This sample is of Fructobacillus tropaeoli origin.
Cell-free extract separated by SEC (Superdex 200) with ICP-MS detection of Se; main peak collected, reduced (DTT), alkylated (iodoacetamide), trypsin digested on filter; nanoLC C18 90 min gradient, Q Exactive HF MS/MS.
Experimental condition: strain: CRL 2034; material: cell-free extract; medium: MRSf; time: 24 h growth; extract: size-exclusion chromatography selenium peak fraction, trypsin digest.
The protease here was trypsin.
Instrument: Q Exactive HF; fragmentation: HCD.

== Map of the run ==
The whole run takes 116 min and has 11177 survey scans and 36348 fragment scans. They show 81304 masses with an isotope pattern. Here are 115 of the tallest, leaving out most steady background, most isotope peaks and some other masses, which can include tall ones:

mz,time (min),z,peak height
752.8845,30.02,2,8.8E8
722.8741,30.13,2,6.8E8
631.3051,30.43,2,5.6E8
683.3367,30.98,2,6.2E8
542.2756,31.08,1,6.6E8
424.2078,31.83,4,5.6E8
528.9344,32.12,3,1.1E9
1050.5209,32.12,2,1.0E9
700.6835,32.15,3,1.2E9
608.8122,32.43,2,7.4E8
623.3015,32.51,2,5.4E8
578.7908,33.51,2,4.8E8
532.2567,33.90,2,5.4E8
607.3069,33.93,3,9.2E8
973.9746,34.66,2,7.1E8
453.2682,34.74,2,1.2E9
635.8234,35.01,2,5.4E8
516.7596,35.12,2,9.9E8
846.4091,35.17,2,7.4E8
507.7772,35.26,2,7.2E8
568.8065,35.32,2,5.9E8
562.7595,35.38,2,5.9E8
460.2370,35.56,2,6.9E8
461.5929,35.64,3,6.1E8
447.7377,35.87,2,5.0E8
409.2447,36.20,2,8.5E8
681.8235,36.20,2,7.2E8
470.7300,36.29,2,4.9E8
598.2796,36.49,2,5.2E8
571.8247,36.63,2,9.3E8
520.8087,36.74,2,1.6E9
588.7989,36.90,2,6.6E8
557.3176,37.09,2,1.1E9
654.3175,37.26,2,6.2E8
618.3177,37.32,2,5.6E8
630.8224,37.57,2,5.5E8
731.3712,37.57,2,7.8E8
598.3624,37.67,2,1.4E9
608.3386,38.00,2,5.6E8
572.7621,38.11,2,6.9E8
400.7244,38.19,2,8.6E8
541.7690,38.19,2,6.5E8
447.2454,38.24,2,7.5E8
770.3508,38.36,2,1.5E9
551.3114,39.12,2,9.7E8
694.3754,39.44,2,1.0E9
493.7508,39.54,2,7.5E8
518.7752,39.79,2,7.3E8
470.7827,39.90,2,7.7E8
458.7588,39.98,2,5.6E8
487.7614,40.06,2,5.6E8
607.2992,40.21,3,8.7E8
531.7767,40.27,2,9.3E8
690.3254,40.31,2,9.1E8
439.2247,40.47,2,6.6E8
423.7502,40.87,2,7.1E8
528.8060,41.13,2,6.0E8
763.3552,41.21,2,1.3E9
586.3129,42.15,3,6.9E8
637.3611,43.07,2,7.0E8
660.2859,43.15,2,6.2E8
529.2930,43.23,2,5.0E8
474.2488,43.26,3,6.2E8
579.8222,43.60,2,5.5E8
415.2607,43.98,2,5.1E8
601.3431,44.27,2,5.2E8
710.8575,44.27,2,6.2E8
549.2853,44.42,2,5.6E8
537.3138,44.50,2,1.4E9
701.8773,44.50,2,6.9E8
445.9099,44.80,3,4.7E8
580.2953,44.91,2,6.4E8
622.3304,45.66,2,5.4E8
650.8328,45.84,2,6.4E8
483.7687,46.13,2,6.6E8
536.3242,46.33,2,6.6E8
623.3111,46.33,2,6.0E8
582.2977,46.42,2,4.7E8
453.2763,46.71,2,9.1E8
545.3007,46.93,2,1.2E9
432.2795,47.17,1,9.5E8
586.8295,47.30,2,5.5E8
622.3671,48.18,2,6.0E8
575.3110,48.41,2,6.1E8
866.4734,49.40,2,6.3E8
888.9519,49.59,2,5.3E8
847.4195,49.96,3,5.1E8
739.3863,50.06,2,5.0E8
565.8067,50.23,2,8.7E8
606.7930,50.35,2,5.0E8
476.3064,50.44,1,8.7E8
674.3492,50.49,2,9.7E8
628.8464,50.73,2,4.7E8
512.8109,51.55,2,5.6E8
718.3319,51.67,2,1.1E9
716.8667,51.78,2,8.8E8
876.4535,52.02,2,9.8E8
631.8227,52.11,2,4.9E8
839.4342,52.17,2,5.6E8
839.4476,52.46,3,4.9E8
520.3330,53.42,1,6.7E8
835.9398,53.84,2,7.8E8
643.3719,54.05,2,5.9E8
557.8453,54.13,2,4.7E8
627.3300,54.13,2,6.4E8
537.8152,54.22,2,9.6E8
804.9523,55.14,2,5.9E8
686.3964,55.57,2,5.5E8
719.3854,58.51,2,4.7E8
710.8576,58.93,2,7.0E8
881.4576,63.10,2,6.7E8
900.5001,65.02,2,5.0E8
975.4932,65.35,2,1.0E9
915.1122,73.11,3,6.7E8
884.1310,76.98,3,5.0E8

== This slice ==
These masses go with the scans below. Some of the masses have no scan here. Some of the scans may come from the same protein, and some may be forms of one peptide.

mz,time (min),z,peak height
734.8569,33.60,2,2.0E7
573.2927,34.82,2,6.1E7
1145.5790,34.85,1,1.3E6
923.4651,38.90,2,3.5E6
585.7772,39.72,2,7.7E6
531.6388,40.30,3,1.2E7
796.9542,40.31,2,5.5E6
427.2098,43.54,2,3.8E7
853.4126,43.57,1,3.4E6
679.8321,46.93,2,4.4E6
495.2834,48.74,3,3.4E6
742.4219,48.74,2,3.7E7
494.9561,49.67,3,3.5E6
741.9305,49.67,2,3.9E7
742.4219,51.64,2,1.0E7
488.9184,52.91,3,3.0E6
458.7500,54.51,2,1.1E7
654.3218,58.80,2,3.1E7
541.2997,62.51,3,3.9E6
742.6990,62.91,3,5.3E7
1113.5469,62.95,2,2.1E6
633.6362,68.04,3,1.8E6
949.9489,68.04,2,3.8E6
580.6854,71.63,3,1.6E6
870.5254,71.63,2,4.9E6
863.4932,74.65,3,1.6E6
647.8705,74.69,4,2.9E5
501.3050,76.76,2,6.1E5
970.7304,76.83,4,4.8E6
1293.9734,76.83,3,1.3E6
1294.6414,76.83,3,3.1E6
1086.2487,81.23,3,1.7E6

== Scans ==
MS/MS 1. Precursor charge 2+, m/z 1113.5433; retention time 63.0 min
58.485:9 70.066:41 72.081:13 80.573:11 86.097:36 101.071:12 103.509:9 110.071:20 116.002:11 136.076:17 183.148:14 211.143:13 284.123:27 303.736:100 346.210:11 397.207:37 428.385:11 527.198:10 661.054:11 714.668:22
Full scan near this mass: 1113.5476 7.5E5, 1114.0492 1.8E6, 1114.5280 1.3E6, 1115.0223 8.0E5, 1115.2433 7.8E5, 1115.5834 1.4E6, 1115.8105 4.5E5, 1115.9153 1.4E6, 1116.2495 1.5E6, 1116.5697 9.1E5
What each peak is: y3 +QAK (346.210), b2 +LP (211.143), b4 +AD (397.207), a2 (183.148), int PAD (284.123), imm(P) (70.066), imm(L/I) (86.097), imm(Q) (101.071), imm(H) (110.071)
Interpretation: LPADLGEDGWAFATDLAHQAK (0.60)
Protein: Aminotransferase (R53137_KAKDMLNK_00132, A0ABN9YIY2), if the peptide is right

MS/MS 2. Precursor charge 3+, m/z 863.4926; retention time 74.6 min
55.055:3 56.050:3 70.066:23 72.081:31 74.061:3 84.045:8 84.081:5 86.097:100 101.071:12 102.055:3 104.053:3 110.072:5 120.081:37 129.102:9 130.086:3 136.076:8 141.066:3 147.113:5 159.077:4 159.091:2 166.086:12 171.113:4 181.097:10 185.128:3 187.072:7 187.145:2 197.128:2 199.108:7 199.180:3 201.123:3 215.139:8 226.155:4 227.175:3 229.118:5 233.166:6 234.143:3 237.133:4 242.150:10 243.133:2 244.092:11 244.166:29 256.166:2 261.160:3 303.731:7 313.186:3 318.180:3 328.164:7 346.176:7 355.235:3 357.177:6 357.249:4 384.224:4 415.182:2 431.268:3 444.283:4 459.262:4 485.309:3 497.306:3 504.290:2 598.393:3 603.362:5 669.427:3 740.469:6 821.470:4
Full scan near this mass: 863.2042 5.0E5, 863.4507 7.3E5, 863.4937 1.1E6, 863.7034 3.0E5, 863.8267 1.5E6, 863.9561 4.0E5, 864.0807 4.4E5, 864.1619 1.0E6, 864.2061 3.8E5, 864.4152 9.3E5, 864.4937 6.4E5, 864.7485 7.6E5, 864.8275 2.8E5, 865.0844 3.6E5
What each peak is: y1 +K (147.113), y1++ (74.061), y2 +P (244.166), y3 +I (357.249), y4 +Q (485.309), y5 +L (598.393), y6 +A (669.427), y7 +A (740.469), b2 +VH (237.133), b5 +GPL (504.290), b6 +V (603.362), b8 +FA (821.470), y1-H2O (129.102), y1-NH3 (130.086), y2-H2O (226.155), int AV (171.113), int PT-H2O (181.097), int AL (185.128), int VP (197.128), int PT (199.108), int FI-CO (233.166), int IQ (242.150), int QD (244.092), int AAL (256.166), int FI (261.160), int ALQ (313.186), int VFA (318.180), int PTF-H2O (328.164), int PTF (346.176), int LQI (355.235), int IQD (357.177), int AALQ (384.224), int LVFA (431.268), int PTFI (459.262), imm(P) (70.066), imm(V) (72.081), imm(Q-NH3) (84.045), imm(K-NH3) (84.081), imm(L/I) (86.097), imm(Q) (101.071), imm(H) (110.072), imm(F) (120.081)
Interpretation: VHGPLVFAVPTFIQDGAVAALQIPK (0.90)
Protein: Aminotransferase (R53137_KAKDMLNK_00132, A0ABN9YIY2)

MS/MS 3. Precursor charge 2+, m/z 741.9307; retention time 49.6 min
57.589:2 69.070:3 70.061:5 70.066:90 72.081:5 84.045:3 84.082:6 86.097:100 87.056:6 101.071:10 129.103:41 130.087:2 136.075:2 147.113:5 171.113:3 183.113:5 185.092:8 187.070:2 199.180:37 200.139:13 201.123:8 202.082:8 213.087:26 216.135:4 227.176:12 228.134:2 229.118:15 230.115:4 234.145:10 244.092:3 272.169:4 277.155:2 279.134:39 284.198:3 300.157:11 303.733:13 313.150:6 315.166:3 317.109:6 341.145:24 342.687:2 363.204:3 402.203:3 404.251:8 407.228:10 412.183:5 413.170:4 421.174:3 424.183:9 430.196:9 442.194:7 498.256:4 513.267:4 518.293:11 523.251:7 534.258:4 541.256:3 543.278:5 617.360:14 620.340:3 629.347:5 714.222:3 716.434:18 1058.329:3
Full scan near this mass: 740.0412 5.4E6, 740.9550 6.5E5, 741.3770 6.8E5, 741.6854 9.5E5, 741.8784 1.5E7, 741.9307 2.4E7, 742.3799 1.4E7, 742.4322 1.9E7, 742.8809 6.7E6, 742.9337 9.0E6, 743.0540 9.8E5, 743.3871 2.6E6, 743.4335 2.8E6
What each peak is: y1 +K (147.113), y2 +S (234.145), y4 +GL (404.251), y5 +N (518.293), y6 +V (617.360), y7 +V (716.434), b2 +LL (227.176), y1-H2O (129.103), y1-NH3 (130.087), y2-H2O (216.135), a2 (199.180), int GL (171.113), int TV-H2O (183.113), int PD-CO (185.092), int TV (201.123), int PD (213.087), int QT (230.115), int DQ (244.092), int PDQ (341.145), int PDQT (442.194), imm(P) (70.066), imm(V) (72.081), imm(Q-NH3) (84.045), imm(K-NH3) (84.082), imm(L/I) (86.097), imm(N) (87.056), imm(Q) (101.071)
Interpretation: LLPDQTVVVNGLSK (0.99)
Protein: Aminotransferase (R53137_KAKDMLNK_00132, A0ABN9YIY2)

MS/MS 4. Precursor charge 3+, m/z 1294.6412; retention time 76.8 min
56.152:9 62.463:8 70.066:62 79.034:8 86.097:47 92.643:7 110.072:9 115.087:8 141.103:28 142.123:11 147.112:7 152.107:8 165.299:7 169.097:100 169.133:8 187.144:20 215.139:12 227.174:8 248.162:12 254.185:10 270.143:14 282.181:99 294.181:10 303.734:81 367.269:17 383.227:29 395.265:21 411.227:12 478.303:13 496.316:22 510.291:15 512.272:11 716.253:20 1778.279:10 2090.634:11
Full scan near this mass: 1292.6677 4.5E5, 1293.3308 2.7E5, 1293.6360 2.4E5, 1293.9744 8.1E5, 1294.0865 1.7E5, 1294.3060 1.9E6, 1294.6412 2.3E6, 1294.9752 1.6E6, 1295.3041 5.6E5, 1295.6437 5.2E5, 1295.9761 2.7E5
What each peak is: y1 +K (147.112), y2 +T (248.162), y3 +Y (411.227), y4 +T (512.272), b2 +LT (215.139), b4 +PA (383.227), b5 +L (496.316), b3-H2O (294.181), b5-H2O (478.303), a2 (187.144), int TPA (270.143), int PAL (282.181), int PALI (395.265), int PALID (510.291), imm(P) (70.066), imm(L/I) (86.097), imm(H) (110.072)
Interpretation: LTPALIDETMAETTEDVHAILFNYPNNPTGVTYTK picked at isotope +2 (0.55)
Protein: Aminotransferase (R53137_KAKDMLNK_00132, A0ABN9YIY2), if the peptide is right

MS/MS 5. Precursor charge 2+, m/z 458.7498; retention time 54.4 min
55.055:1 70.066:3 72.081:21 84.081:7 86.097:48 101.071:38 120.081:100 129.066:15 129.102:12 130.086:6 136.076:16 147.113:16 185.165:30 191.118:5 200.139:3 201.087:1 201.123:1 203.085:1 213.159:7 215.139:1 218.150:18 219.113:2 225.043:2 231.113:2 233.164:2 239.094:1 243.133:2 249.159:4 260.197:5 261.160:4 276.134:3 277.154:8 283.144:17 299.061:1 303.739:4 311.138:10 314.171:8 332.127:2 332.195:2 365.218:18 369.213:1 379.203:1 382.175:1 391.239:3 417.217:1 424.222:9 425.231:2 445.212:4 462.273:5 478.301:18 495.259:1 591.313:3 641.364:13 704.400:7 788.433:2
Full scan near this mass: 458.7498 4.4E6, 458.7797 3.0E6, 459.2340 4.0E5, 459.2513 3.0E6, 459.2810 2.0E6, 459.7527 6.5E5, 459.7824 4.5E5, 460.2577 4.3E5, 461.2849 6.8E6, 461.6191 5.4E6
What each peak is: y1 +K (147.113), y2 +A (218.150), y3 +F (365.218), y4 +L (478.301), y5 +Y (641.364), y6 +F (788.433), b2 +GA (129.066), b3 +F (276.134), y1-H2O (129.102), y1-NH3 (130.086), y2-H2O (200.139), y2-NH3 (201.123), a2 (101.071), int AF-CO (191.118), int AF (219.113), int LF-CO (233.164), int YL-CO (249.159), int LF (261.160), int YL (277.154), int FY-CO (283.144), int FY (311.138), int LFA (332.195), int AFY (382.175), int FYL (424.222), int AFYL (495.259), imm(K-NH3) (84.081), imm(L/I) (86.097), imm(F) (120.081), imm(Y) (136.076)
Interpretation: GAFYLFAK (0.60) / GAFYIFAK (0.35)
Protein: Aminotransferase (R53137_KAKDMLNK_00132, A0ABN9YIY2)
Looks chimeric with: LVLEAMLK, 2+, precursor 458.78. Ions: b2 (213.159), y2 (260.197), y3 (391.239), y4 (462.273), y5 (591.313), y6 (704.400)

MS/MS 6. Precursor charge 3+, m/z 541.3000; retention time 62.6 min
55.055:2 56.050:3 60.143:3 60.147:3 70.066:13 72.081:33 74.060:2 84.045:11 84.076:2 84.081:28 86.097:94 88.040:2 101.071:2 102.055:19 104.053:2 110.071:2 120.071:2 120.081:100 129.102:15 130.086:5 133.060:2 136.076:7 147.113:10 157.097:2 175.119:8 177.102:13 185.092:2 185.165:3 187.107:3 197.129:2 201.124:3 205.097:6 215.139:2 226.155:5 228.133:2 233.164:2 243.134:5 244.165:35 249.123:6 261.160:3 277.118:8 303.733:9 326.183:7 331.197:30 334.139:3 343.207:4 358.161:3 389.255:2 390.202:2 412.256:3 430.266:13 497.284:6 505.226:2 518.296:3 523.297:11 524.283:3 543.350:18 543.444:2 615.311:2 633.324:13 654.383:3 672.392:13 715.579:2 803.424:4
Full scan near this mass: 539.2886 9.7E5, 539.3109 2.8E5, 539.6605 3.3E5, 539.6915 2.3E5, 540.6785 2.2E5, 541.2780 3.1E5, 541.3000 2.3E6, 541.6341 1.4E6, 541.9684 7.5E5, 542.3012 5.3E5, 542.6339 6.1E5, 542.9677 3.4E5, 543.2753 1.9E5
What each peak is: y1 +K (147.113), y1++ (74.060), y2 +P (244.165), y3 +S (331.197), y4 +V (430.266), y5 +L (543.350), y6 +E (672.392), b3 +KFL (389.255), b4 +E (518.296), b5 +D (633.324), b7 +LG (803.424), y1-H2O (129.102), y1-NH3 (130.086), y2-H2O (226.155), y3-H2O++ (157.097), y4-H2O (412.256), y6-H2O (654.383), b5-H2O (615.311), int GF-CO (177.102), int SP (185.092), int VS (187.107), int GF (205.097), int LE-CO (215.139), int FL-CO (233.164), int LE (243.134), int FE-CO (249.123), int FL (261.160), int FE (277.118), int GFE (334.139), int LED (358.161), int FLE (390.202), int FLED (505.226), imm(P) (70.066), imm(V) (72.081), imm(E-H2O) (84.045), imm(K-NH3) (84.081), imm(L/I) (86.097), imm(D) (88.040), imm(E) (102.055), imm(F) (120.081)
Interpretation: KFLEDLGFELVSPK (0.99)
Protein: Aminotransferase (R53137_KAKDMLNK_00132, A0ABN9YIY2)

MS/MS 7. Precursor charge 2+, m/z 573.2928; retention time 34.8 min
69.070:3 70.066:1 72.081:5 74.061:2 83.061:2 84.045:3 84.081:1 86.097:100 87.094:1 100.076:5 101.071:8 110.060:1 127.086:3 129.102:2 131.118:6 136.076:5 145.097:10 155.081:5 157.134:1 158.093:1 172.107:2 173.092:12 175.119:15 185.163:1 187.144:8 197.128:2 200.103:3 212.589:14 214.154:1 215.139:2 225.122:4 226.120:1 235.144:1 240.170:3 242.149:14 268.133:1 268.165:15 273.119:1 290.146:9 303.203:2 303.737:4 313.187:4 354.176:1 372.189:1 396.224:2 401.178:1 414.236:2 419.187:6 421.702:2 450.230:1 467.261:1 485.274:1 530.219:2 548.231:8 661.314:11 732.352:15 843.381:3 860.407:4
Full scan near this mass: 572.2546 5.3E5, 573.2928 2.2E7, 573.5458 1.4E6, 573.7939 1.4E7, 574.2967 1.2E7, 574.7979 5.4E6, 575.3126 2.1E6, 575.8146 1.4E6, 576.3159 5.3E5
What each peak is: y1 +R (175.119), y2 +D (290.146), y3 +E (419.187), y4 +E (548.231), y5 +I (661.314), y6 +A (732.352), y7 +Q (860.407), b2 +AT (173.092), b4 +IQ (414.236), b5 +A (485.274), y1-NH3 (158.093), y2-NH3 (273.119), y3-H2O (401.178), y4-H2O (530.219), y7-NH3 (843.381), y7-H2O++ (421.702), b2-H2O (155.081), b3-H2O (268.165), b4-H2O (396.224), b5-H2O (467.261), a2 (145.097), int QA-CO (172.107), int TI-CO (187.144), int TI-H2O (197.128), int QA (200.103), int IQ-CO (214.154), int TI (215.139), int IQ (242.149), int IQA (313.187), imm(T) (74.061), imm(E-H2O) (84.045), imm(L/I) (86.097), imm(Q) (101.071)
Interpretation: ATIQAIEEDR (0.99)
Protein: Aminotransferase (R53137_KAKDMLNK_00132, A0ABN9YIY2)

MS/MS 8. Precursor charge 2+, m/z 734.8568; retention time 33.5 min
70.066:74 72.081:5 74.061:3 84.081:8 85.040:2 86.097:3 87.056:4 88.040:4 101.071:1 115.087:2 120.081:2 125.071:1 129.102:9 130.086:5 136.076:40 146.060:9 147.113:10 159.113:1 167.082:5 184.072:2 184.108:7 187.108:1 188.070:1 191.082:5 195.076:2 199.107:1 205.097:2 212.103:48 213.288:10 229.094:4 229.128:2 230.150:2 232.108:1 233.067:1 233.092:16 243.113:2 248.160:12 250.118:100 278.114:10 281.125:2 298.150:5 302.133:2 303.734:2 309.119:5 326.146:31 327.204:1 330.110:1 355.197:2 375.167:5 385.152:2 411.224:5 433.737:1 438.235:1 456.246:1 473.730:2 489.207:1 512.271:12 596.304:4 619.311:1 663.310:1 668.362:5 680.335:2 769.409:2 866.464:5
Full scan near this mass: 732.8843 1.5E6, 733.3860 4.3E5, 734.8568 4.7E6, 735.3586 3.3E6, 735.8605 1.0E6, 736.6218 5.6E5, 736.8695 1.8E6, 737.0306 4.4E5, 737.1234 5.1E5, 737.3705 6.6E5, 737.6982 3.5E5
What each peak is: y1 +K (147.113), y2 +T (248.160), y3 +Y (411.224), y4 +T (512.271), y6 +GV (668.362), y7 +T (769.409), y8 +P (866.464), y8++ (433.737), y11++ +PNN (596.304), b2 +NY (278.114), b3 +P (375.167), b4 +N (489.207), y1-H2O (129.102), y1-NH3 (130.086), y2-H2O (230.150), a1 (87.056), a2 (250.118), int PN-CO (184.108), int PT (199.107), int PN (212.103), int NN (229.094), int PNN (326.146), int PTGV (355.197), int PTGVT (456.246), int PTGVTY (619.311), imm(P) (70.066), imm(V) (72.081), imm(T) (74.061), imm(K-NH3) (84.081), imm(Y) (136.076)
Interpretation: NYPNNPTGVTYTK (0.99)
Protein: Aminotransferase (R53137_KAKDMLNK_00132, A0ABN9YIY2)

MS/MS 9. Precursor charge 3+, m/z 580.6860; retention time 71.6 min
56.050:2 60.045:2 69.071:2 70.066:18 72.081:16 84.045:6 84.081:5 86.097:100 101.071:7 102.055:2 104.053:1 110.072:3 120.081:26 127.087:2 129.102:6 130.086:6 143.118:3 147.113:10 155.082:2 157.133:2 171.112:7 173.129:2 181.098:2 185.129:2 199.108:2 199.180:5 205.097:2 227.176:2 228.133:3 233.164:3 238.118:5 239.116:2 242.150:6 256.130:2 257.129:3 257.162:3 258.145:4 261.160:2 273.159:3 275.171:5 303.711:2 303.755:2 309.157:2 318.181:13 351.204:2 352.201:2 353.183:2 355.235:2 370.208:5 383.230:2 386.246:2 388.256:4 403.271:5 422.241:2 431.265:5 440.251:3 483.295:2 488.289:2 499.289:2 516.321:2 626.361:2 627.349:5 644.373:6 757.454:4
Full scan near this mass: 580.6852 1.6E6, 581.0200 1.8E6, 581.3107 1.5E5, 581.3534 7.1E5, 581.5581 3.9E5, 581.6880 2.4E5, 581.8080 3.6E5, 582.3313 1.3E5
What each peak is: y1 +K (147.113), y2 +Q (275.171), y3 +I (388.256), y5 +QQ (644.373), y6 +I (757.454), b2 +LG (171.112), b3 +F (318.181), b4 +I (431.265), y1-H2O (129.102), y1-NH3 (130.086), y2-H2O (257.162), y2-NH3 (258.145), y4-NH3 (499.289), y5-NH3 (627.349), a2 (143.118), a4 (403.271), int GP-CO (127.087), int GP (155.082), int AL-CO (157.133), int PT-H2O (181.098), int AL (185.129), int PT (199.108), int IL-CO (199.180), int GF (205.097), int IL (227.176), int FI-CO (233.164), int GPT-H2O (238.118), int IQ (242.150), int GPT (256.130), int FI (261.160), int LIQ (355.235), int IQQ (370.208), int PTAL (383.230), int LIQQ (483.295), imm(P) (70.066), imm(Q-NH3) (84.045), imm(K-NH3) (84.081), imm(L/I) (86.097), imm(Q) (101.071), imm(F) (120.081)
Interpretation: LGFILGPTALIQQIQK (0.99)
Protein: Aminotransferase (R53137_KAKDMLNK_00132, A0ABN9YIY2)

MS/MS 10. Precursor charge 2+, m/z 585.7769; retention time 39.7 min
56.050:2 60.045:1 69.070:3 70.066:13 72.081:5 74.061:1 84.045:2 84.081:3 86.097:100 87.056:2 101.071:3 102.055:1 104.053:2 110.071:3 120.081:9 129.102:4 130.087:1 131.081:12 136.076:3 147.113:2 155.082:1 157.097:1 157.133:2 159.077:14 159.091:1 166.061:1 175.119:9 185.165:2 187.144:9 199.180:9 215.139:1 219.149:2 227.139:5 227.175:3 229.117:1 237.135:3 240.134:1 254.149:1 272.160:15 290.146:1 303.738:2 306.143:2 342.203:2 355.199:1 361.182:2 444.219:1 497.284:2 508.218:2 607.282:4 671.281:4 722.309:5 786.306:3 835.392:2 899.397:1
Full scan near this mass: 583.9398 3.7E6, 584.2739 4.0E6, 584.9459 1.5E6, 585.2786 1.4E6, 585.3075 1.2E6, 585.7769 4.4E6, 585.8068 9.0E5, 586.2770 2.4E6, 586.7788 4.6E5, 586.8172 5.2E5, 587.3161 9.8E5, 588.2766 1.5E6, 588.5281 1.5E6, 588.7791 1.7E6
What each peak is: y1 +R (175.119), y2 +D (290.146), y3 +A (361.182), y4 +M[Oxidation] (508.218), y5 +Y (671.281), y6 +D (786.306), y7 +L (899.397), b2 +SA (159.077), b3 +I (272.160), y4-CH4SO (444.219), y5-CH4SO (607.282), y6-CH4SO (722.309), y7-CH4SO (835.392), b3-H2O (254.149), a1 (60.045), a2 (131.081), int IL-CO (199.180), int IL (227.175), int LD (229.117), int ILD (342.203), imm(L/I) (86.097), imm(M) (104.053), imm(Y) (136.076)
Interpretation: SAILDYM[Oxidation]ADR (0.99)
Protein: Aminotransferase (R53137_KAKDMLNK_00132, A0ABN9YIY2)

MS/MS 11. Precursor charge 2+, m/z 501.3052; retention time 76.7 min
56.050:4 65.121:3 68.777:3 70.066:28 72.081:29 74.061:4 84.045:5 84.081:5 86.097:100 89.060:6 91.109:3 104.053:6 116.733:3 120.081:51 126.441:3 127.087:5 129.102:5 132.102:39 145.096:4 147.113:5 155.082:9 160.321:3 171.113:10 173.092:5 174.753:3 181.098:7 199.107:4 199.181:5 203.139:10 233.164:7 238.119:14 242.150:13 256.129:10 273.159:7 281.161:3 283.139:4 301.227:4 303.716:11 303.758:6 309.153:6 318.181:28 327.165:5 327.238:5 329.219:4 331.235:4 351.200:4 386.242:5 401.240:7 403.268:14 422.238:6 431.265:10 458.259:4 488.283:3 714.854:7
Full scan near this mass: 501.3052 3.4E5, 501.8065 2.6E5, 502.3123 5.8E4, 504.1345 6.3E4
Relative to scan 9, this peptide measures about 738.44 Da lighter. Shared peaks include that scan's b2, b3 and b4.
What each peak is: y1 +L (132.102), y2 +A (203.139), y4 +PT (401.240), y5 +G (458.259), b2 +LG (171.113), b3 +F (318.181), b4 +I (431.265), a4 (403.268), int GP-CO (127.087), int TA-CO (145.096), int GP (155.082), int TA (173.092), int PT-H2O (181.098), int PT (199.107), int GPT-H2O (238.119), int GPT (256.129), int GPTA (327.165), imm(P) (70.066), imm(T) (74.061), imm(L/I) (86.097), imm(F) (120.081)
Interpretation: LGFILGPTAL (0.99)
Protein: Aminotransferase (R53137_KAKDMLNK_00132, A0ABN9YIY2)

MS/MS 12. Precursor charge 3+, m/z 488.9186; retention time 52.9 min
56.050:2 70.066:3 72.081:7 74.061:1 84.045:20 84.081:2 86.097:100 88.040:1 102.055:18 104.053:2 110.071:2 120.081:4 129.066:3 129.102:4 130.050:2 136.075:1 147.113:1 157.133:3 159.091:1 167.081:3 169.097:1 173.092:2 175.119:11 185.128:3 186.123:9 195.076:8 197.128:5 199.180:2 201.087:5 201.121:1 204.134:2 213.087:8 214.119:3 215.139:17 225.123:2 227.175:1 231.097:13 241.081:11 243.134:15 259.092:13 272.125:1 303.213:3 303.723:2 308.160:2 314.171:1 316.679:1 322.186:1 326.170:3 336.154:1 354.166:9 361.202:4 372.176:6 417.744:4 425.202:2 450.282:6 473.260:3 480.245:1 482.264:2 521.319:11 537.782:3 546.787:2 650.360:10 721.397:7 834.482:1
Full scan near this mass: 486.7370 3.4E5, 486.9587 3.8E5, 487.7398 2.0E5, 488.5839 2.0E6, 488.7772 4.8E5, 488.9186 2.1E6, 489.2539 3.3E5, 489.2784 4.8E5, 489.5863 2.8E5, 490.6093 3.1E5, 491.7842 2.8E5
What each peak is: y1 +R (175.119), y2 +K (303.213), y3 +F (450.282), y4 +A (521.319), y5 +E (650.360), y6 +A (721.397), y6++ (361.202), y7 +L (834.482), y7++ (417.744), y8++ +E (482.264), y9++ +E (546.787), b2 +EE (259.092), b3 +L (372.176), y5-H2O++ (316.679), y8-H2O++ (473.260), y9-H2O++ (537.782), b2-H2O (241.081), b3-H2O (354.166), a1 (102.055), a2 (231.097), int LA-CO (157.133), int AE-CO (173.092), int LA (185.128), int AE (201.087), int EL-CO (215.139), int EL-H2O (225.123), int EL (243.134), int AEA (272.125), int ELA (314.171), imm(E-H2O) (84.045), imm(K-NH3) (84.081), imm(L/I) (86.097), imm(F) (120.081)
Interpretation: EELEELAEAFKR picked at isotope +1 (0.99)
Protein: Aminotransferase (R53137_KAKDMLNK_00132, A0ABN9YIY2)

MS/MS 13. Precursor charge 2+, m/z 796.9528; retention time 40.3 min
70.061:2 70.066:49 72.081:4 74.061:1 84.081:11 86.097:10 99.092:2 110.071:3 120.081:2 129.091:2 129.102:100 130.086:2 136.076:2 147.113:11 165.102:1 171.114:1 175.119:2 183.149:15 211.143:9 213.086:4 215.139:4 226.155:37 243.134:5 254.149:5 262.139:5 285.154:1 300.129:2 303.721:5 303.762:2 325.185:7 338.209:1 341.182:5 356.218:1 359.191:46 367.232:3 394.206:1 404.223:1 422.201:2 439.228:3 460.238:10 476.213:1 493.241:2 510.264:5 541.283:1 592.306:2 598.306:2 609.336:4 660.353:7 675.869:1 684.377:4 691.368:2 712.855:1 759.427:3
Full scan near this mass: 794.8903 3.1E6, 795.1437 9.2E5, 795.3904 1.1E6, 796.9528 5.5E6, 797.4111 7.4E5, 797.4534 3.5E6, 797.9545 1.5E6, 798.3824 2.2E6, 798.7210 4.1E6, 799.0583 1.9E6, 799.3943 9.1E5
What each peak is: y1 +K (147.113), y2 +D (262.139), y3 +P (359.191), y4 +T (460.238), y6 +SL (660.353), y7 +V (759.427), y13++ (684.377), b2 +PK (226.155), y1-H2O (129.102), y1-NH3 (130.086), y3-H2O (341.182), y13-NH3++ (675.869), int AV (171.114), int PL-CO (183.149), int PL (211.143), int PD (213.086), int LT (215.139), int NAV (285.154), int NNA (300.129), int PLN (325.185), int PLNN (439.228), int PLNNA (510.264), int PLNNAV (609.336), imm(P) (70.066), imm(V) (72.081), imm(T) (74.061), imm(K-NH3) (84.081), imm(L/I) (86.097)
Interpretation: PKPLNNAVVSLTPDK (0.99)
Protein: Aminotransferase (R53137_KAKDMLNK_00132, A0ABN9YIY2)

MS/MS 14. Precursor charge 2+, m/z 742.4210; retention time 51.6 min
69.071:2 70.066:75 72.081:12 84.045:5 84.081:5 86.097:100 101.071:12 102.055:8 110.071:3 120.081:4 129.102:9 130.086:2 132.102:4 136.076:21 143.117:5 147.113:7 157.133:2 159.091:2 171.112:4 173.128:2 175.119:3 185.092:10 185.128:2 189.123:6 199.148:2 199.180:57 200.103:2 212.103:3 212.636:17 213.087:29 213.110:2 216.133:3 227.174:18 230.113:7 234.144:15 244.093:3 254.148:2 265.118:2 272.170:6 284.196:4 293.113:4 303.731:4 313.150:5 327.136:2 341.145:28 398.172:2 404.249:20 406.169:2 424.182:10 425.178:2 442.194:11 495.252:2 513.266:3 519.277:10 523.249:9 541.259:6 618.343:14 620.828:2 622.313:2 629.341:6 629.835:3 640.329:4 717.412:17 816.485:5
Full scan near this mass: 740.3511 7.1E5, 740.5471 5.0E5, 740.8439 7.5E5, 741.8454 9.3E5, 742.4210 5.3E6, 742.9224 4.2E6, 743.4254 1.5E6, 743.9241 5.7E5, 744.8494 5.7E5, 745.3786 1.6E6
Compared with scan 3, the neutral mass is about 0.98 Da heavier. Shared peaks include that scan's b2, y1, y2 and y4. Shifted by that mass: that scan's y5 to 519.277, y6 to 618.343, y7 to 717.412.
What each peak is: y1 +K (147.113), y2 +S (234.144), y4 +GL (404.249), y5 +N[Deamidated] (519.277), y6 +V (618.343), y7 +V (717.412), y8 +V (816.485), y12++ (629.341), b2 +LL (227.174), y1-H2O (129.102), y1-NH3 (130.086), y2-H2O (216.133), y12-NH3++ (620.828), a2 (199.180), int GL-CO (143.117), int GL (171.112), int PD-CO (185.092), int QT-H2O (212.103), int PD (213.087), int QT (230.113), int DQ (244.093), int PDQ (341.145), int PDQT (442.194), int PDQTV (541.259), int PDQTVV (640.329), imm(P) (70.066), imm(V) (72.081), imm(Q-NH3) (84.045), imm(K-NH3) (84.081), imm(L/I) (86.097), imm(Q) (101.071)
Interpretation: LLPDQTVVVN[Deamidated]GLSK (0.99)
Protein: Aminotransferase (R53137_KAKDMLNK_00132, A0ABN9YIY2)

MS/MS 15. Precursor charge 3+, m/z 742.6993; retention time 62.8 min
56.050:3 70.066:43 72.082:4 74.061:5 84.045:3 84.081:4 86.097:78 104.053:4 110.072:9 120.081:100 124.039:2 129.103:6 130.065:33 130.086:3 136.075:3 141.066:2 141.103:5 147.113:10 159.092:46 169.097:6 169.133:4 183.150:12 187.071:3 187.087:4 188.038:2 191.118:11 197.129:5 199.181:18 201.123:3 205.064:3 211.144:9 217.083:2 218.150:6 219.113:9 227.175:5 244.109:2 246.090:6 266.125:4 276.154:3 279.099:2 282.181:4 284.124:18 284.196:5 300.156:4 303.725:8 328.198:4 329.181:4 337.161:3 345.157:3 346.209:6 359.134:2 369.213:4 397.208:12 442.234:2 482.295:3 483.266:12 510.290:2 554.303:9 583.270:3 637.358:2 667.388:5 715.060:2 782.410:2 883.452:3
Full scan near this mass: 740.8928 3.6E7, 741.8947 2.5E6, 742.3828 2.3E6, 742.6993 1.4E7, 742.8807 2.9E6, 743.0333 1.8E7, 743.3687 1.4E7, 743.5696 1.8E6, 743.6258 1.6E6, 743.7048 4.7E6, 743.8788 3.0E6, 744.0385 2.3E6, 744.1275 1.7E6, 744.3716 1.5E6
What each peak is: y1 +K (147.113), y1++ (74.061), y2 +A (218.150), y3 +Q (346.209), y4 +H (483.266), y5 +A (554.303), y6 +L (667.388), y7 +D (782.410), y8++ +T (442.234), b2 +LP (211.144), b3 +A (282.181), b4 +D (397.208), b5 +L (510.290), y1-H2O (129.103), y1-NH3 (130.086), y2-NH3 (201.123), y3-H2O (328.198), y3-NH3 (329.181), a2 (183.150), a4 (369.213), a5 (482.295), int PA-CO (141.103), int PA (169.097), int AD (187.071), int AF-CO (191.118), int TD (217.083), int AF (219.113), int GW (244.109), int HQ (266.125), int PAD (284.124), int ADL (300.156), int AHQ (337.161), int DGW (359.134), int PADLGE (583.270), imm(P) (70.066), imm(E-H2O) (84.045), imm(K-NH3) (84.081), imm(L/I) (86.097), imm(H) (110.072), imm(F) (120.081), imm(W) (159.092)
Interpretation: LPADLGEDGWAFATDLAHQAK (0.99)
Protein: Aminotransferase (R53137_KAKDMLNK_00132, A0ABN9YIY2)

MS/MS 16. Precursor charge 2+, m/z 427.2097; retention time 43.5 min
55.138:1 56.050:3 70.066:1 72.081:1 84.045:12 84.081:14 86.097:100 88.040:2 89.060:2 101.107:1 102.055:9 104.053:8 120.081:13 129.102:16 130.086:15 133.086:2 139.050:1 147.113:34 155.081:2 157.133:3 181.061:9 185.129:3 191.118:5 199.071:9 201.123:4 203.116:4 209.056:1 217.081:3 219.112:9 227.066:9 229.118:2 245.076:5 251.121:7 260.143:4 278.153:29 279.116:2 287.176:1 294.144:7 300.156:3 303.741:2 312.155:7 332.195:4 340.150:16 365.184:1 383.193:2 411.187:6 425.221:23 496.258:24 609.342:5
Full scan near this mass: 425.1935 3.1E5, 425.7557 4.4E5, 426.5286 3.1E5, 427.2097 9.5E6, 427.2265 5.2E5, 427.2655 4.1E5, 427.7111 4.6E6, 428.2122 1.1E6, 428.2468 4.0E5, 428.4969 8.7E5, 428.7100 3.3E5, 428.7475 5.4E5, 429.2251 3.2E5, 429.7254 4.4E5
What each peak is: y1 +K (147.113), y2 +M (278.153), y3 +F (425.221), y4 +A (496.258), y5 +L (609.342), b2 +ED (245.076), y1-H2O (129.102), y1-NH3 (130.086), y2-H2O (260.143), b2-H2O (227.066), b3-H2O (340.150), b4-H2O (411.187), a1 (102.055), a2 (217.081), int LA-CO (157.133), int LA (185.129), int AF-CO (191.118), int DL-CO (201.123), int AF (219.112), int DL (229.118), int FM-CO (251.121), int FM (279.116), int DLA (300.156), int LAF (332.195), imm(E-H2O) (84.045), imm(K-NH3) (84.081), imm(L/I) (86.097), imm(D) (88.040), imm(K) (101.107), imm(M) (104.053), imm(F) (120.081)
Interpretation: EDLAFMK (0.99)
Protein: a variant or close relative of Aminotransferase (R53137_KAKDMLNK_00132, A0ABN9YIY2)

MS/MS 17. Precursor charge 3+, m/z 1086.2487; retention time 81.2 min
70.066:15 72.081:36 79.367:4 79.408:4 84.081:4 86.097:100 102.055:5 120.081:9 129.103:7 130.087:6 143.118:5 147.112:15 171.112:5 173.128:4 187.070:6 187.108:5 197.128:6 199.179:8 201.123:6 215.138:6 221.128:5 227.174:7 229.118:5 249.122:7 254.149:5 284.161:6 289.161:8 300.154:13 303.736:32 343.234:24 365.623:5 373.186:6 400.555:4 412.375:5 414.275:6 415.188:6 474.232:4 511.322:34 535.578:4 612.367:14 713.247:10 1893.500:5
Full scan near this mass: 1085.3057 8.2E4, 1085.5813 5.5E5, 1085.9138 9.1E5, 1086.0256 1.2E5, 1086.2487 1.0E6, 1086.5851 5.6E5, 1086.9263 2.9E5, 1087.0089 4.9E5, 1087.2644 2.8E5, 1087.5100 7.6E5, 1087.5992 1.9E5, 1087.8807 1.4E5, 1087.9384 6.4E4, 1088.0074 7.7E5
What each peak is: y1 +K (147.112), y3 +PV (343.234), y4 +A (414.275), y5 +P (511.322), y6 +T (612.367), b2 +LL (227.174), y1-H2O (129.103), y1-NH3 (130.087), a2 (199.179), int VA-CO (143.118), int VA (171.112), int SL-CO (173.128), int EG (187.070), int SV (187.108), int PV (197.128), int SL (201.123), int LT (215.138), int TF-CO (221.128), int LD (229.118), int TF (249.122), int IEG (300.154), int PGFA (373.186), int PGFAT (474.232), imm(P) (70.066), imm(V) (72.081), imm(K-NH3) (84.081), imm(L/I) (86.097), imm(E) (102.055), imm(F) (120.081)
Interpretation: LLDFQHSVANIEGLVSLTFGEPGFATPAPVK picked at isotope +2 (0.60)
Protein: Aminotransferase (R53137_KAKDMLNK_00132, A0ABN9YIY2), if the peptide is right

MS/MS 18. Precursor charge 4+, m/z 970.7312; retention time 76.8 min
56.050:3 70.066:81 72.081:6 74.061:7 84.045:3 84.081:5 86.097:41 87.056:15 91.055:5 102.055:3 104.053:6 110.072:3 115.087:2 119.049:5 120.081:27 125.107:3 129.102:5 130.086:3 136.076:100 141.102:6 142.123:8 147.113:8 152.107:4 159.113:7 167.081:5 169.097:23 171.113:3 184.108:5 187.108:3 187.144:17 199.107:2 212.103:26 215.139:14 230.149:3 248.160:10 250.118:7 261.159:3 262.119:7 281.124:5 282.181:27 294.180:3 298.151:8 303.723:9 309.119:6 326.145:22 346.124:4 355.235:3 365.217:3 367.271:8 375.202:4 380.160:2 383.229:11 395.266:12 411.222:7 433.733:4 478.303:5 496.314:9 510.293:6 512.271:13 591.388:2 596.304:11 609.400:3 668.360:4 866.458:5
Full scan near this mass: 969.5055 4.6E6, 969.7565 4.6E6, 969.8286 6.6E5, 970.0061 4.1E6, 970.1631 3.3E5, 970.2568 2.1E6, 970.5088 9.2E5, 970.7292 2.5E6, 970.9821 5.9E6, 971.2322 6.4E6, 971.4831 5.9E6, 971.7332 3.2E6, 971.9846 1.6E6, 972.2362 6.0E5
Against scan 8, the neutral mass is about 2411.20 Da heavier. The peaks in common include that scan's y1, y2, y3, y4, y6, y8, y8++ and y11++.
What each peak is: y1 +K (147.113), y1++ (74.061), y2 +T (248.160), y3 +Y (411.222), y4 +T (512.271), y6 +GV (668.360), y8 +PT (866.458), y8++ (433.733), y11++ +PNN (596.304), b2 +LT (215.139), b4 +PA (383.229), b5 +L (496.314), b6 +I (609.400), y1-H2O (129.102), y1-NH3 (130.086), y2-H2O (230.149), b3-H2O (294.180), b4-H2O (365.217), b5-H2O (478.303), b6-H2O (591.388), a2 (187.144), a4 (355.235), int PA-CO (141.102), int PA (169.097), int TP-CO (171.113), int PN-CO (184.108), int TP (199.107), int PN (212.103), int LF (261.159), int FN (262.119), int PAL (282.181), int PNN (326.145), int DET (346.124), int LFN (375.202), int PALI (395.266), int PALID (510.293), imm(P) (70.066), imm(V) (72.081), imm(E-H2O) (84.045), imm(K-NH3) (84.081), imm(L/I) (86.097), imm(N) (87.056), imm(E) (102.055), imm(M) (104.053), imm(H) (110.072), imm(F) (120.081), imm(Y) (136.076)
Interpretation: LTPALIDETMAETTEDVHAILFNYPNNPTGVTYTK (0.90)
Protein: Aminotransferase (R53137_KAKDMLNK_00132, A0ABN9YIY2)

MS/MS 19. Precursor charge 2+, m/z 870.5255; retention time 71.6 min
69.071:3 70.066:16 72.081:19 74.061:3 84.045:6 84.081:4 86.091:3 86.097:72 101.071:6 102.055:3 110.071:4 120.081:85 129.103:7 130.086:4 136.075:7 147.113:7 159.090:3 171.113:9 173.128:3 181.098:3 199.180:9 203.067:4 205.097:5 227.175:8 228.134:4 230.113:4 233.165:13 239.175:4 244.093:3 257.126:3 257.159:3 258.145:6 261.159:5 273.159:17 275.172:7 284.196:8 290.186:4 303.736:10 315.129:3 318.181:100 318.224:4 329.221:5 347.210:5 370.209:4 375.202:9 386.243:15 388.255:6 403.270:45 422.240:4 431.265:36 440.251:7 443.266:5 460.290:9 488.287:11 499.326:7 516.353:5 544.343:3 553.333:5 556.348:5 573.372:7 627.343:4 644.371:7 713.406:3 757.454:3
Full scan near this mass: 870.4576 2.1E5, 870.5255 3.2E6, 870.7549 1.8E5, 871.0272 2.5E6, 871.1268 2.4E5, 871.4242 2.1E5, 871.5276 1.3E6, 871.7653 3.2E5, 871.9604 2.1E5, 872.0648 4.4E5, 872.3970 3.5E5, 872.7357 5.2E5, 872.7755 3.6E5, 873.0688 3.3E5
Same neutral mass as scan 9, at another charge and at about the same time. Recurring here: scan 9's b2, b3, b4, y1, y2, y3, y5 and y6.
What each peak is: y1 +K (147.113), y2 +Q (275.172), y3 +I (388.255), y5 +QQ (644.371), y6 +I (757.454), b2 +LG (171.113), b3 +F (318.181), b4 +I (431.265), b5 +L (544.343), y1-H2O (129.103), y1-NH3 (130.086), y2-H2O (257.159), y2-NH3 (258.145), y5-NH3 (627.343), a3 (290.186), a4 (403.270), a5 (516.353), int IL-CO (199.180), int GF (205.097), int IL (227.175), int FI-CO (233.165), int QQ (257.126), int FI (261.159), int ILG (284.196), int IQQ (370.209), imm(P) (70.066), imm(T) (74.061), imm(Q-NH3) (84.045), imm(K-NH3) (84.081), imm(L/I) (86.097), imm(Q) (101.071), imm(F) (120.081)
Interpretation: LGFILGPTALIQQIQK (0.99)
Protein: Aminotransferase (R53137_KAKDMLNK_00132, A0ABN9YIY2)

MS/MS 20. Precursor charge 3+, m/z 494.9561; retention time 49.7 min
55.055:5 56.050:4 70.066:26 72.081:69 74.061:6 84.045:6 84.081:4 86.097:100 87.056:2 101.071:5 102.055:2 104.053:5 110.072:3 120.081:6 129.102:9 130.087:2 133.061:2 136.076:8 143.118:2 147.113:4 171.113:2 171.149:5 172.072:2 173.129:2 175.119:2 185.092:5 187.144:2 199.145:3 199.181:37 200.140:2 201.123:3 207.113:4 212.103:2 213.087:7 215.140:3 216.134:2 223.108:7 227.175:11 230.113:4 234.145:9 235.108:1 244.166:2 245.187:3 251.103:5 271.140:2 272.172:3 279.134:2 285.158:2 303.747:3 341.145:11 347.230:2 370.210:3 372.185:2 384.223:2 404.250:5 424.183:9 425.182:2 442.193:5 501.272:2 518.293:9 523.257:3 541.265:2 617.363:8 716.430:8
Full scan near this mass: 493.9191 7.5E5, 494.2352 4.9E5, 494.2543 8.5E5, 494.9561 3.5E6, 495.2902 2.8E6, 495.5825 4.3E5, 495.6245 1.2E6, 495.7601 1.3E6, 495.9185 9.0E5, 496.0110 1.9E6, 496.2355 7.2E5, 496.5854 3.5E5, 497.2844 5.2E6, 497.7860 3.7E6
The same neutral mass as scan 3, in a different charge state and at about the same time. Shared peaks include that scan's b2, y1, y2, y4, y5, y6 and y7.
What each peak is: y1 +K (147.113), y1++ (74.061), y2 +S (234.145), y3 +L (347.230), y4 +G (404.250), y5 +N (518.293), y6 +V (617.363), y7 +V (716.430), b2 +LL (227.175), y1-H2O (129.102), y1-NH3 (130.087), y2-H2O (216.134), a2 (199.181), int GL-CO (143.118), int GL (171.113), int VV-CO (171.149), int NG (172.072), int TV-CO (173.129), int PD-CO (185.092), int VV (199.145), int TV (201.123), int QT-H2O (212.103), int PD (213.087), int QT (230.113), int VNG (271.140), int NGL (285.158), int PDQ (341.145), int VVNG (370.210), int NGLS (372.185), int VNGL (384.223), int PDQT (442.193), int PDQTV (541.265), imm(P) (70.066), imm(V) (72.081), imm(Q-NH3) (84.045), imm(K-NH3) (84.081), imm(L/I) (86.097), imm(N) (87.056), imm(Q) (101.071)
Interpretation: LLPDQTVVVNGLSK (0.99)
Protein: Aminotransferase (R53137_KAKDMLNK_00132, A0ABN9YIY2)

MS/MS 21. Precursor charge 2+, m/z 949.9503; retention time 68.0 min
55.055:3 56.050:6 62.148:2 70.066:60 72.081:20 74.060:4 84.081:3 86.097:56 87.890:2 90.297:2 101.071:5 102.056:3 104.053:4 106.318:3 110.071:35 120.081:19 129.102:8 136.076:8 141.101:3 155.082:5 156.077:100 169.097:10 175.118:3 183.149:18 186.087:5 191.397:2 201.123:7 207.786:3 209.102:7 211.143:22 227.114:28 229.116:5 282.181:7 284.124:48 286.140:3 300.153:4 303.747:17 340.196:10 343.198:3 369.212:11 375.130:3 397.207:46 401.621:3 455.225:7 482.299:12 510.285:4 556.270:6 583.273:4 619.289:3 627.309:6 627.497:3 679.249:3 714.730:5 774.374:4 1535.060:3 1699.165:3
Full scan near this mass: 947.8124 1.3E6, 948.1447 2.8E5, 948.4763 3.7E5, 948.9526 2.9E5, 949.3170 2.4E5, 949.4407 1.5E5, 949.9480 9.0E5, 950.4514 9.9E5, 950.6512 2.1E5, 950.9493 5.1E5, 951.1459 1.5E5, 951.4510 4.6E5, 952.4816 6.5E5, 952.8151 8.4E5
Compared with scan 15, the neutral mass is about 327.19 Da lighter. Recurring here: scan 15's b2, b3 and b4. Moved by the same mass: scan 15's y4 to 156.077 (y1 here), y5 to 227.114 (y2 here), y6 to 340.196 (y3 here), y7 to 455.225 (y4 here).
What each peak is: y1 +H (156.077), y2 +A (227.114), y3 +L (340.196), y4 +D (455.225), y5 +T (556.270), y6 +A (627.309), y7 +F (774.374), b2 +LP (211.143), b3 +A (282.181), b4 +D (397.207), y2-H2O (209.102), a2 (183.149), a4 (369.212), int PA-CO (141.101), int PA (169.097), int DL-CO (201.123), int DL (229.116), int PAD (284.124), int DLG (286.140), int ADL (300.153), int PADLGE (583.273), imm(P) (70.066), imm(T) (74.060), imm(L/I) (86.097), imm(E) (102.056), imm(H) (110.071), imm(F) (120.081)
Interpretation: LPADLGEDGWAFATDLAH (0.99)
Protein: Aminotransferase (R53137_KAKDMLNK_00132, A0ABN9YIY2)

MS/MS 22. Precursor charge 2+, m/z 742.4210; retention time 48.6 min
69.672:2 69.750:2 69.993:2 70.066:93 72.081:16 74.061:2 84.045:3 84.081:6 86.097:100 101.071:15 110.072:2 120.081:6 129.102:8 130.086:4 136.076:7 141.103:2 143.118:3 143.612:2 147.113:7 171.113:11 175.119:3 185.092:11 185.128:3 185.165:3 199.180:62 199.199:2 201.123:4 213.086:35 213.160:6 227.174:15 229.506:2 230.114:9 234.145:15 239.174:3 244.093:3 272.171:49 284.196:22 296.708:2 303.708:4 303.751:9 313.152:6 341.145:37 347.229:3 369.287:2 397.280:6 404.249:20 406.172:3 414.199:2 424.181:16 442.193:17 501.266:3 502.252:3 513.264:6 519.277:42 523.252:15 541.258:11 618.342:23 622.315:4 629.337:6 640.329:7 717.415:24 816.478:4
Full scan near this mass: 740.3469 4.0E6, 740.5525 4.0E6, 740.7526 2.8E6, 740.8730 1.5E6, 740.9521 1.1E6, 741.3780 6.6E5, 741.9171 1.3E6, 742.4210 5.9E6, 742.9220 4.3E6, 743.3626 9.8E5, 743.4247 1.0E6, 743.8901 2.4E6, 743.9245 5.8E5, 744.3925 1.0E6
Same precursor as scan 14, but 3 min earlier. Recurring here: scan 14's y1, y2, y4, y5, y6, y7, y8 and y12++.
What each peak is: y1 +K (147.113), y2 +S (234.145), y3 +L (347.229), y4 +G (404.249), y5 +N[Deamidated] (519.277), y6 +V (618.342), y7 +V (717.415), y8 +V (816.478), y12++ (629.337), b2 +LL (227.174), y1-H2O (129.102), y1-NH3 (130.086), y5-H2O (501.266), y5-NH3 (502.252), a2 (199.180), int GL-CO (143.118), int GL (171.113), int PD-CO (185.092), int TV (201.123), int PD (213.086), int QT (230.114), int DQ (244.093), int PDQ (341.145), int PDQT (442.193), int PDQTV (541.258), int PDQTVV (640.329), imm(P) (70.066), imm(V) (72.081), imm(T) (74.061), imm(Q-NH3) (84.045), imm(K-NH3) (84.081), imm(L/I) (86.097), imm(Q) (101.071)
Interpretation: LLPDQTVVVN[Deamidated]GLSK (0.99)
Protein: Aminotransferase (R53137_KAKDMLNK_00132, A0ABN9YIY2)

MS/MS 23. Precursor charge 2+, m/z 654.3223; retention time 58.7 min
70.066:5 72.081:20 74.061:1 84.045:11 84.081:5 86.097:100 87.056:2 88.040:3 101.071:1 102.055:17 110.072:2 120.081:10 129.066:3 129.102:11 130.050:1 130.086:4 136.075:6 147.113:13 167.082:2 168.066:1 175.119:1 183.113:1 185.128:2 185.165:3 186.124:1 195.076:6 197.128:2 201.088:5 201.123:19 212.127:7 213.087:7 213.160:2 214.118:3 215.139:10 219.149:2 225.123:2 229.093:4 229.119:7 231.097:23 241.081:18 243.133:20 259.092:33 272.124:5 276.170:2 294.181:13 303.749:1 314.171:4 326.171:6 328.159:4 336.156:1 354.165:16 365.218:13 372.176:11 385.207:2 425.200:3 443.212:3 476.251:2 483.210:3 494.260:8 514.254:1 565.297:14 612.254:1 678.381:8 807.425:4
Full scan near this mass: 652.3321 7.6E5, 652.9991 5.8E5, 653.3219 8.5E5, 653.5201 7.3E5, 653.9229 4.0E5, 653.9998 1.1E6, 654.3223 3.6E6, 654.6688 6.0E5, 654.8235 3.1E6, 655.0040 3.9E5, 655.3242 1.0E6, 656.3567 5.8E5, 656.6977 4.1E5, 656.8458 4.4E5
What each peak is: y1 +K (147.113), y2 +F (294.181), y3 +A (365.218), y4 +E (494.260), y5 +A (565.297), y6 +L (678.381), y7 +E (807.425), b2 +EE (259.092), b3 +L (372.176), y1-H2O (129.102), y1-NH3 (130.086), y2-H2O (276.170), y4-H2O (476.251), b2-H2O (241.081), b3-H2O (354.165), b4-H2O (483.210), b5-H2O (612.254), a1 (102.055), a2 (231.097), int LA (185.128), int AE (201.088), int EL-CO (215.139), int EL-H2O (225.123), int EL (243.133), int AEA (272.124), int ELA (314.171), int LAEA (385.207), int EELA (443.212), imm(E-H2O) (84.045), imm(K-NH3) (84.081), imm(L/I) (86.097), imm(F) (120.081)
Interpretation: EELEELAEAFK (0.99)
Protein: Aminotransferase (R53137_KAKDMLNK_00132, A0ABN9YIY2)

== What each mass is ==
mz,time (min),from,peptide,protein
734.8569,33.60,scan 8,NYPNNPTGVTYTK,Aminotransferase (A0ABN9YIY2)
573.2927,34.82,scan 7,ATIQAIEEDR,Aminotransferase (A0ABN9YIY2)
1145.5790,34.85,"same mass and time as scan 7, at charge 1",ATIQAIEEDR,Aminotransferase (A0ABN9YIY2)
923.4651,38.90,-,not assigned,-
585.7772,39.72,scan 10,SAILDYM[Oxidation]ADR,Aminotransferase (A0ABN9YIY2)
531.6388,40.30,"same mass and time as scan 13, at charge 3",PKPLNNAVVSLTPDK,Aminotransferase (A0ABN9YIY2)
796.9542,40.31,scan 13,PKPLNNAVVSLTPDK,Aminotransferase (A0ABN9YIY2)
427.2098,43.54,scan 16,EDLAFMK,a variant or close relative of Aminotransferase (A0ABN9YIY2)
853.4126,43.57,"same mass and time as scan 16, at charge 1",EDLAFMK,a variant or close relative of Aminotransferase (A0ABN9YIY2)
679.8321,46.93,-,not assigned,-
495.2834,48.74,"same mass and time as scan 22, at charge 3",LLPDQTVVVN[Deamidated]GLSK,Aminotransferase (A0ABN9YIY2)
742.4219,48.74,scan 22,LLPDQTVVVN[Deamidated]GLSK,Aminotransferase (A0ABN9YIY2)
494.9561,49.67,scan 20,LLPDQTVVVNGLSK,Aminotransferase (A0ABN9YIY2)
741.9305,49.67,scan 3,LLPDQTVVVNGLSK,Aminotransferase (A0ABN9YIY2)
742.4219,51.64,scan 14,LLPDQTVVVN[Deamidated]GLSK,Aminotransferase (A0ABN9YIY2)
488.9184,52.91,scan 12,EELEELAEAFKR picked at isotope +1,Aminotransferase (A0ABN9YIY2)
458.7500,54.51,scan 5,GAFYLFAK (I or L uncertain),Aminotransferase (A0ABN9YIY2)
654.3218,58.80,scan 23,EELEELAEAFK,Aminotransferase (A0ABN9YIY2)
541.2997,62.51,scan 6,KFLEDLGFELVSPK,Aminotransferase (A0ABN9YIY2)
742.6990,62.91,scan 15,LPADLGEDGWAFATDLAHQAK,Aminotransferase (A0ABN9YIY2)
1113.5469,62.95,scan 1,LPADLGEDGWAFATDLAHQAK (uncertain),"Aminotransferase (A0ABN9YIY2), if the peptide is right"
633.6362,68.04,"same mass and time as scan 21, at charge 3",LPADLGEDGWAFATDLAH,Aminotransferase (A0ABN9YIY2)
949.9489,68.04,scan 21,LPADLGEDGWAFATDLAH,Aminotransferase (A0ABN9YIY2)
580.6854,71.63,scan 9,LGFILGPTALIQQIQK,Aminotransferase (A0ABN9YIY2)
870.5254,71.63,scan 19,LGFILGPTALIQQIQK,Aminotransferase (A0ABN9YIY2)
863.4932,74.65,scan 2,VHGPLVFAVPTFIQDGAVAALQIPK,Aminotransferase (A0ABN9YIY2)
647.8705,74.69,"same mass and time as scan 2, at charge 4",VHGPLVFAVPTFIQDGAVAALQIPK,Aminotransferase (A0ABN9YIY2)
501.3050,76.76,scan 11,LGFILGPTAL,Aminotransferase (A0ABN9YIY2)
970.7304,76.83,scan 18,LTPALIDETMAETTEDVHAILFNYPNNPTGVTYTK,Aminotransferase (A0ABN9YIY2)
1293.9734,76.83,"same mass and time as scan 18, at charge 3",LTPALIDETMAETTEDVHAILFNYPNNPTGVTYTK,Aminotransferase (A0ABN9YIY2)
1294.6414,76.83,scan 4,LTPALIDETMAETTEDVHAILFNYPNNPTGVTYTK picked at isotope +2 (uncertain),"Aminotransferase (A0ABN9YIY2), if the peptide is right"
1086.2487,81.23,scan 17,LLDFQHSVANIEGLVSLTFGEPGFATPAPVK picked at isotope +2 (uncertain),"Aminotransferase (A0ABN9YIY2), if the peptide is right"

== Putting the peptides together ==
- Scans 2, 3, 5, 6, 7, 8, 9, 10, 11, 12, 13, 14, 15, 16, 18, 19, 20, 21, 22 and 23: 16 peptides of Aminotransferase (R53137_KAKDMLNK_00132, A0ABN9YIY2) or of its close relatives. Scans 1, 4 and 17 may belong here too.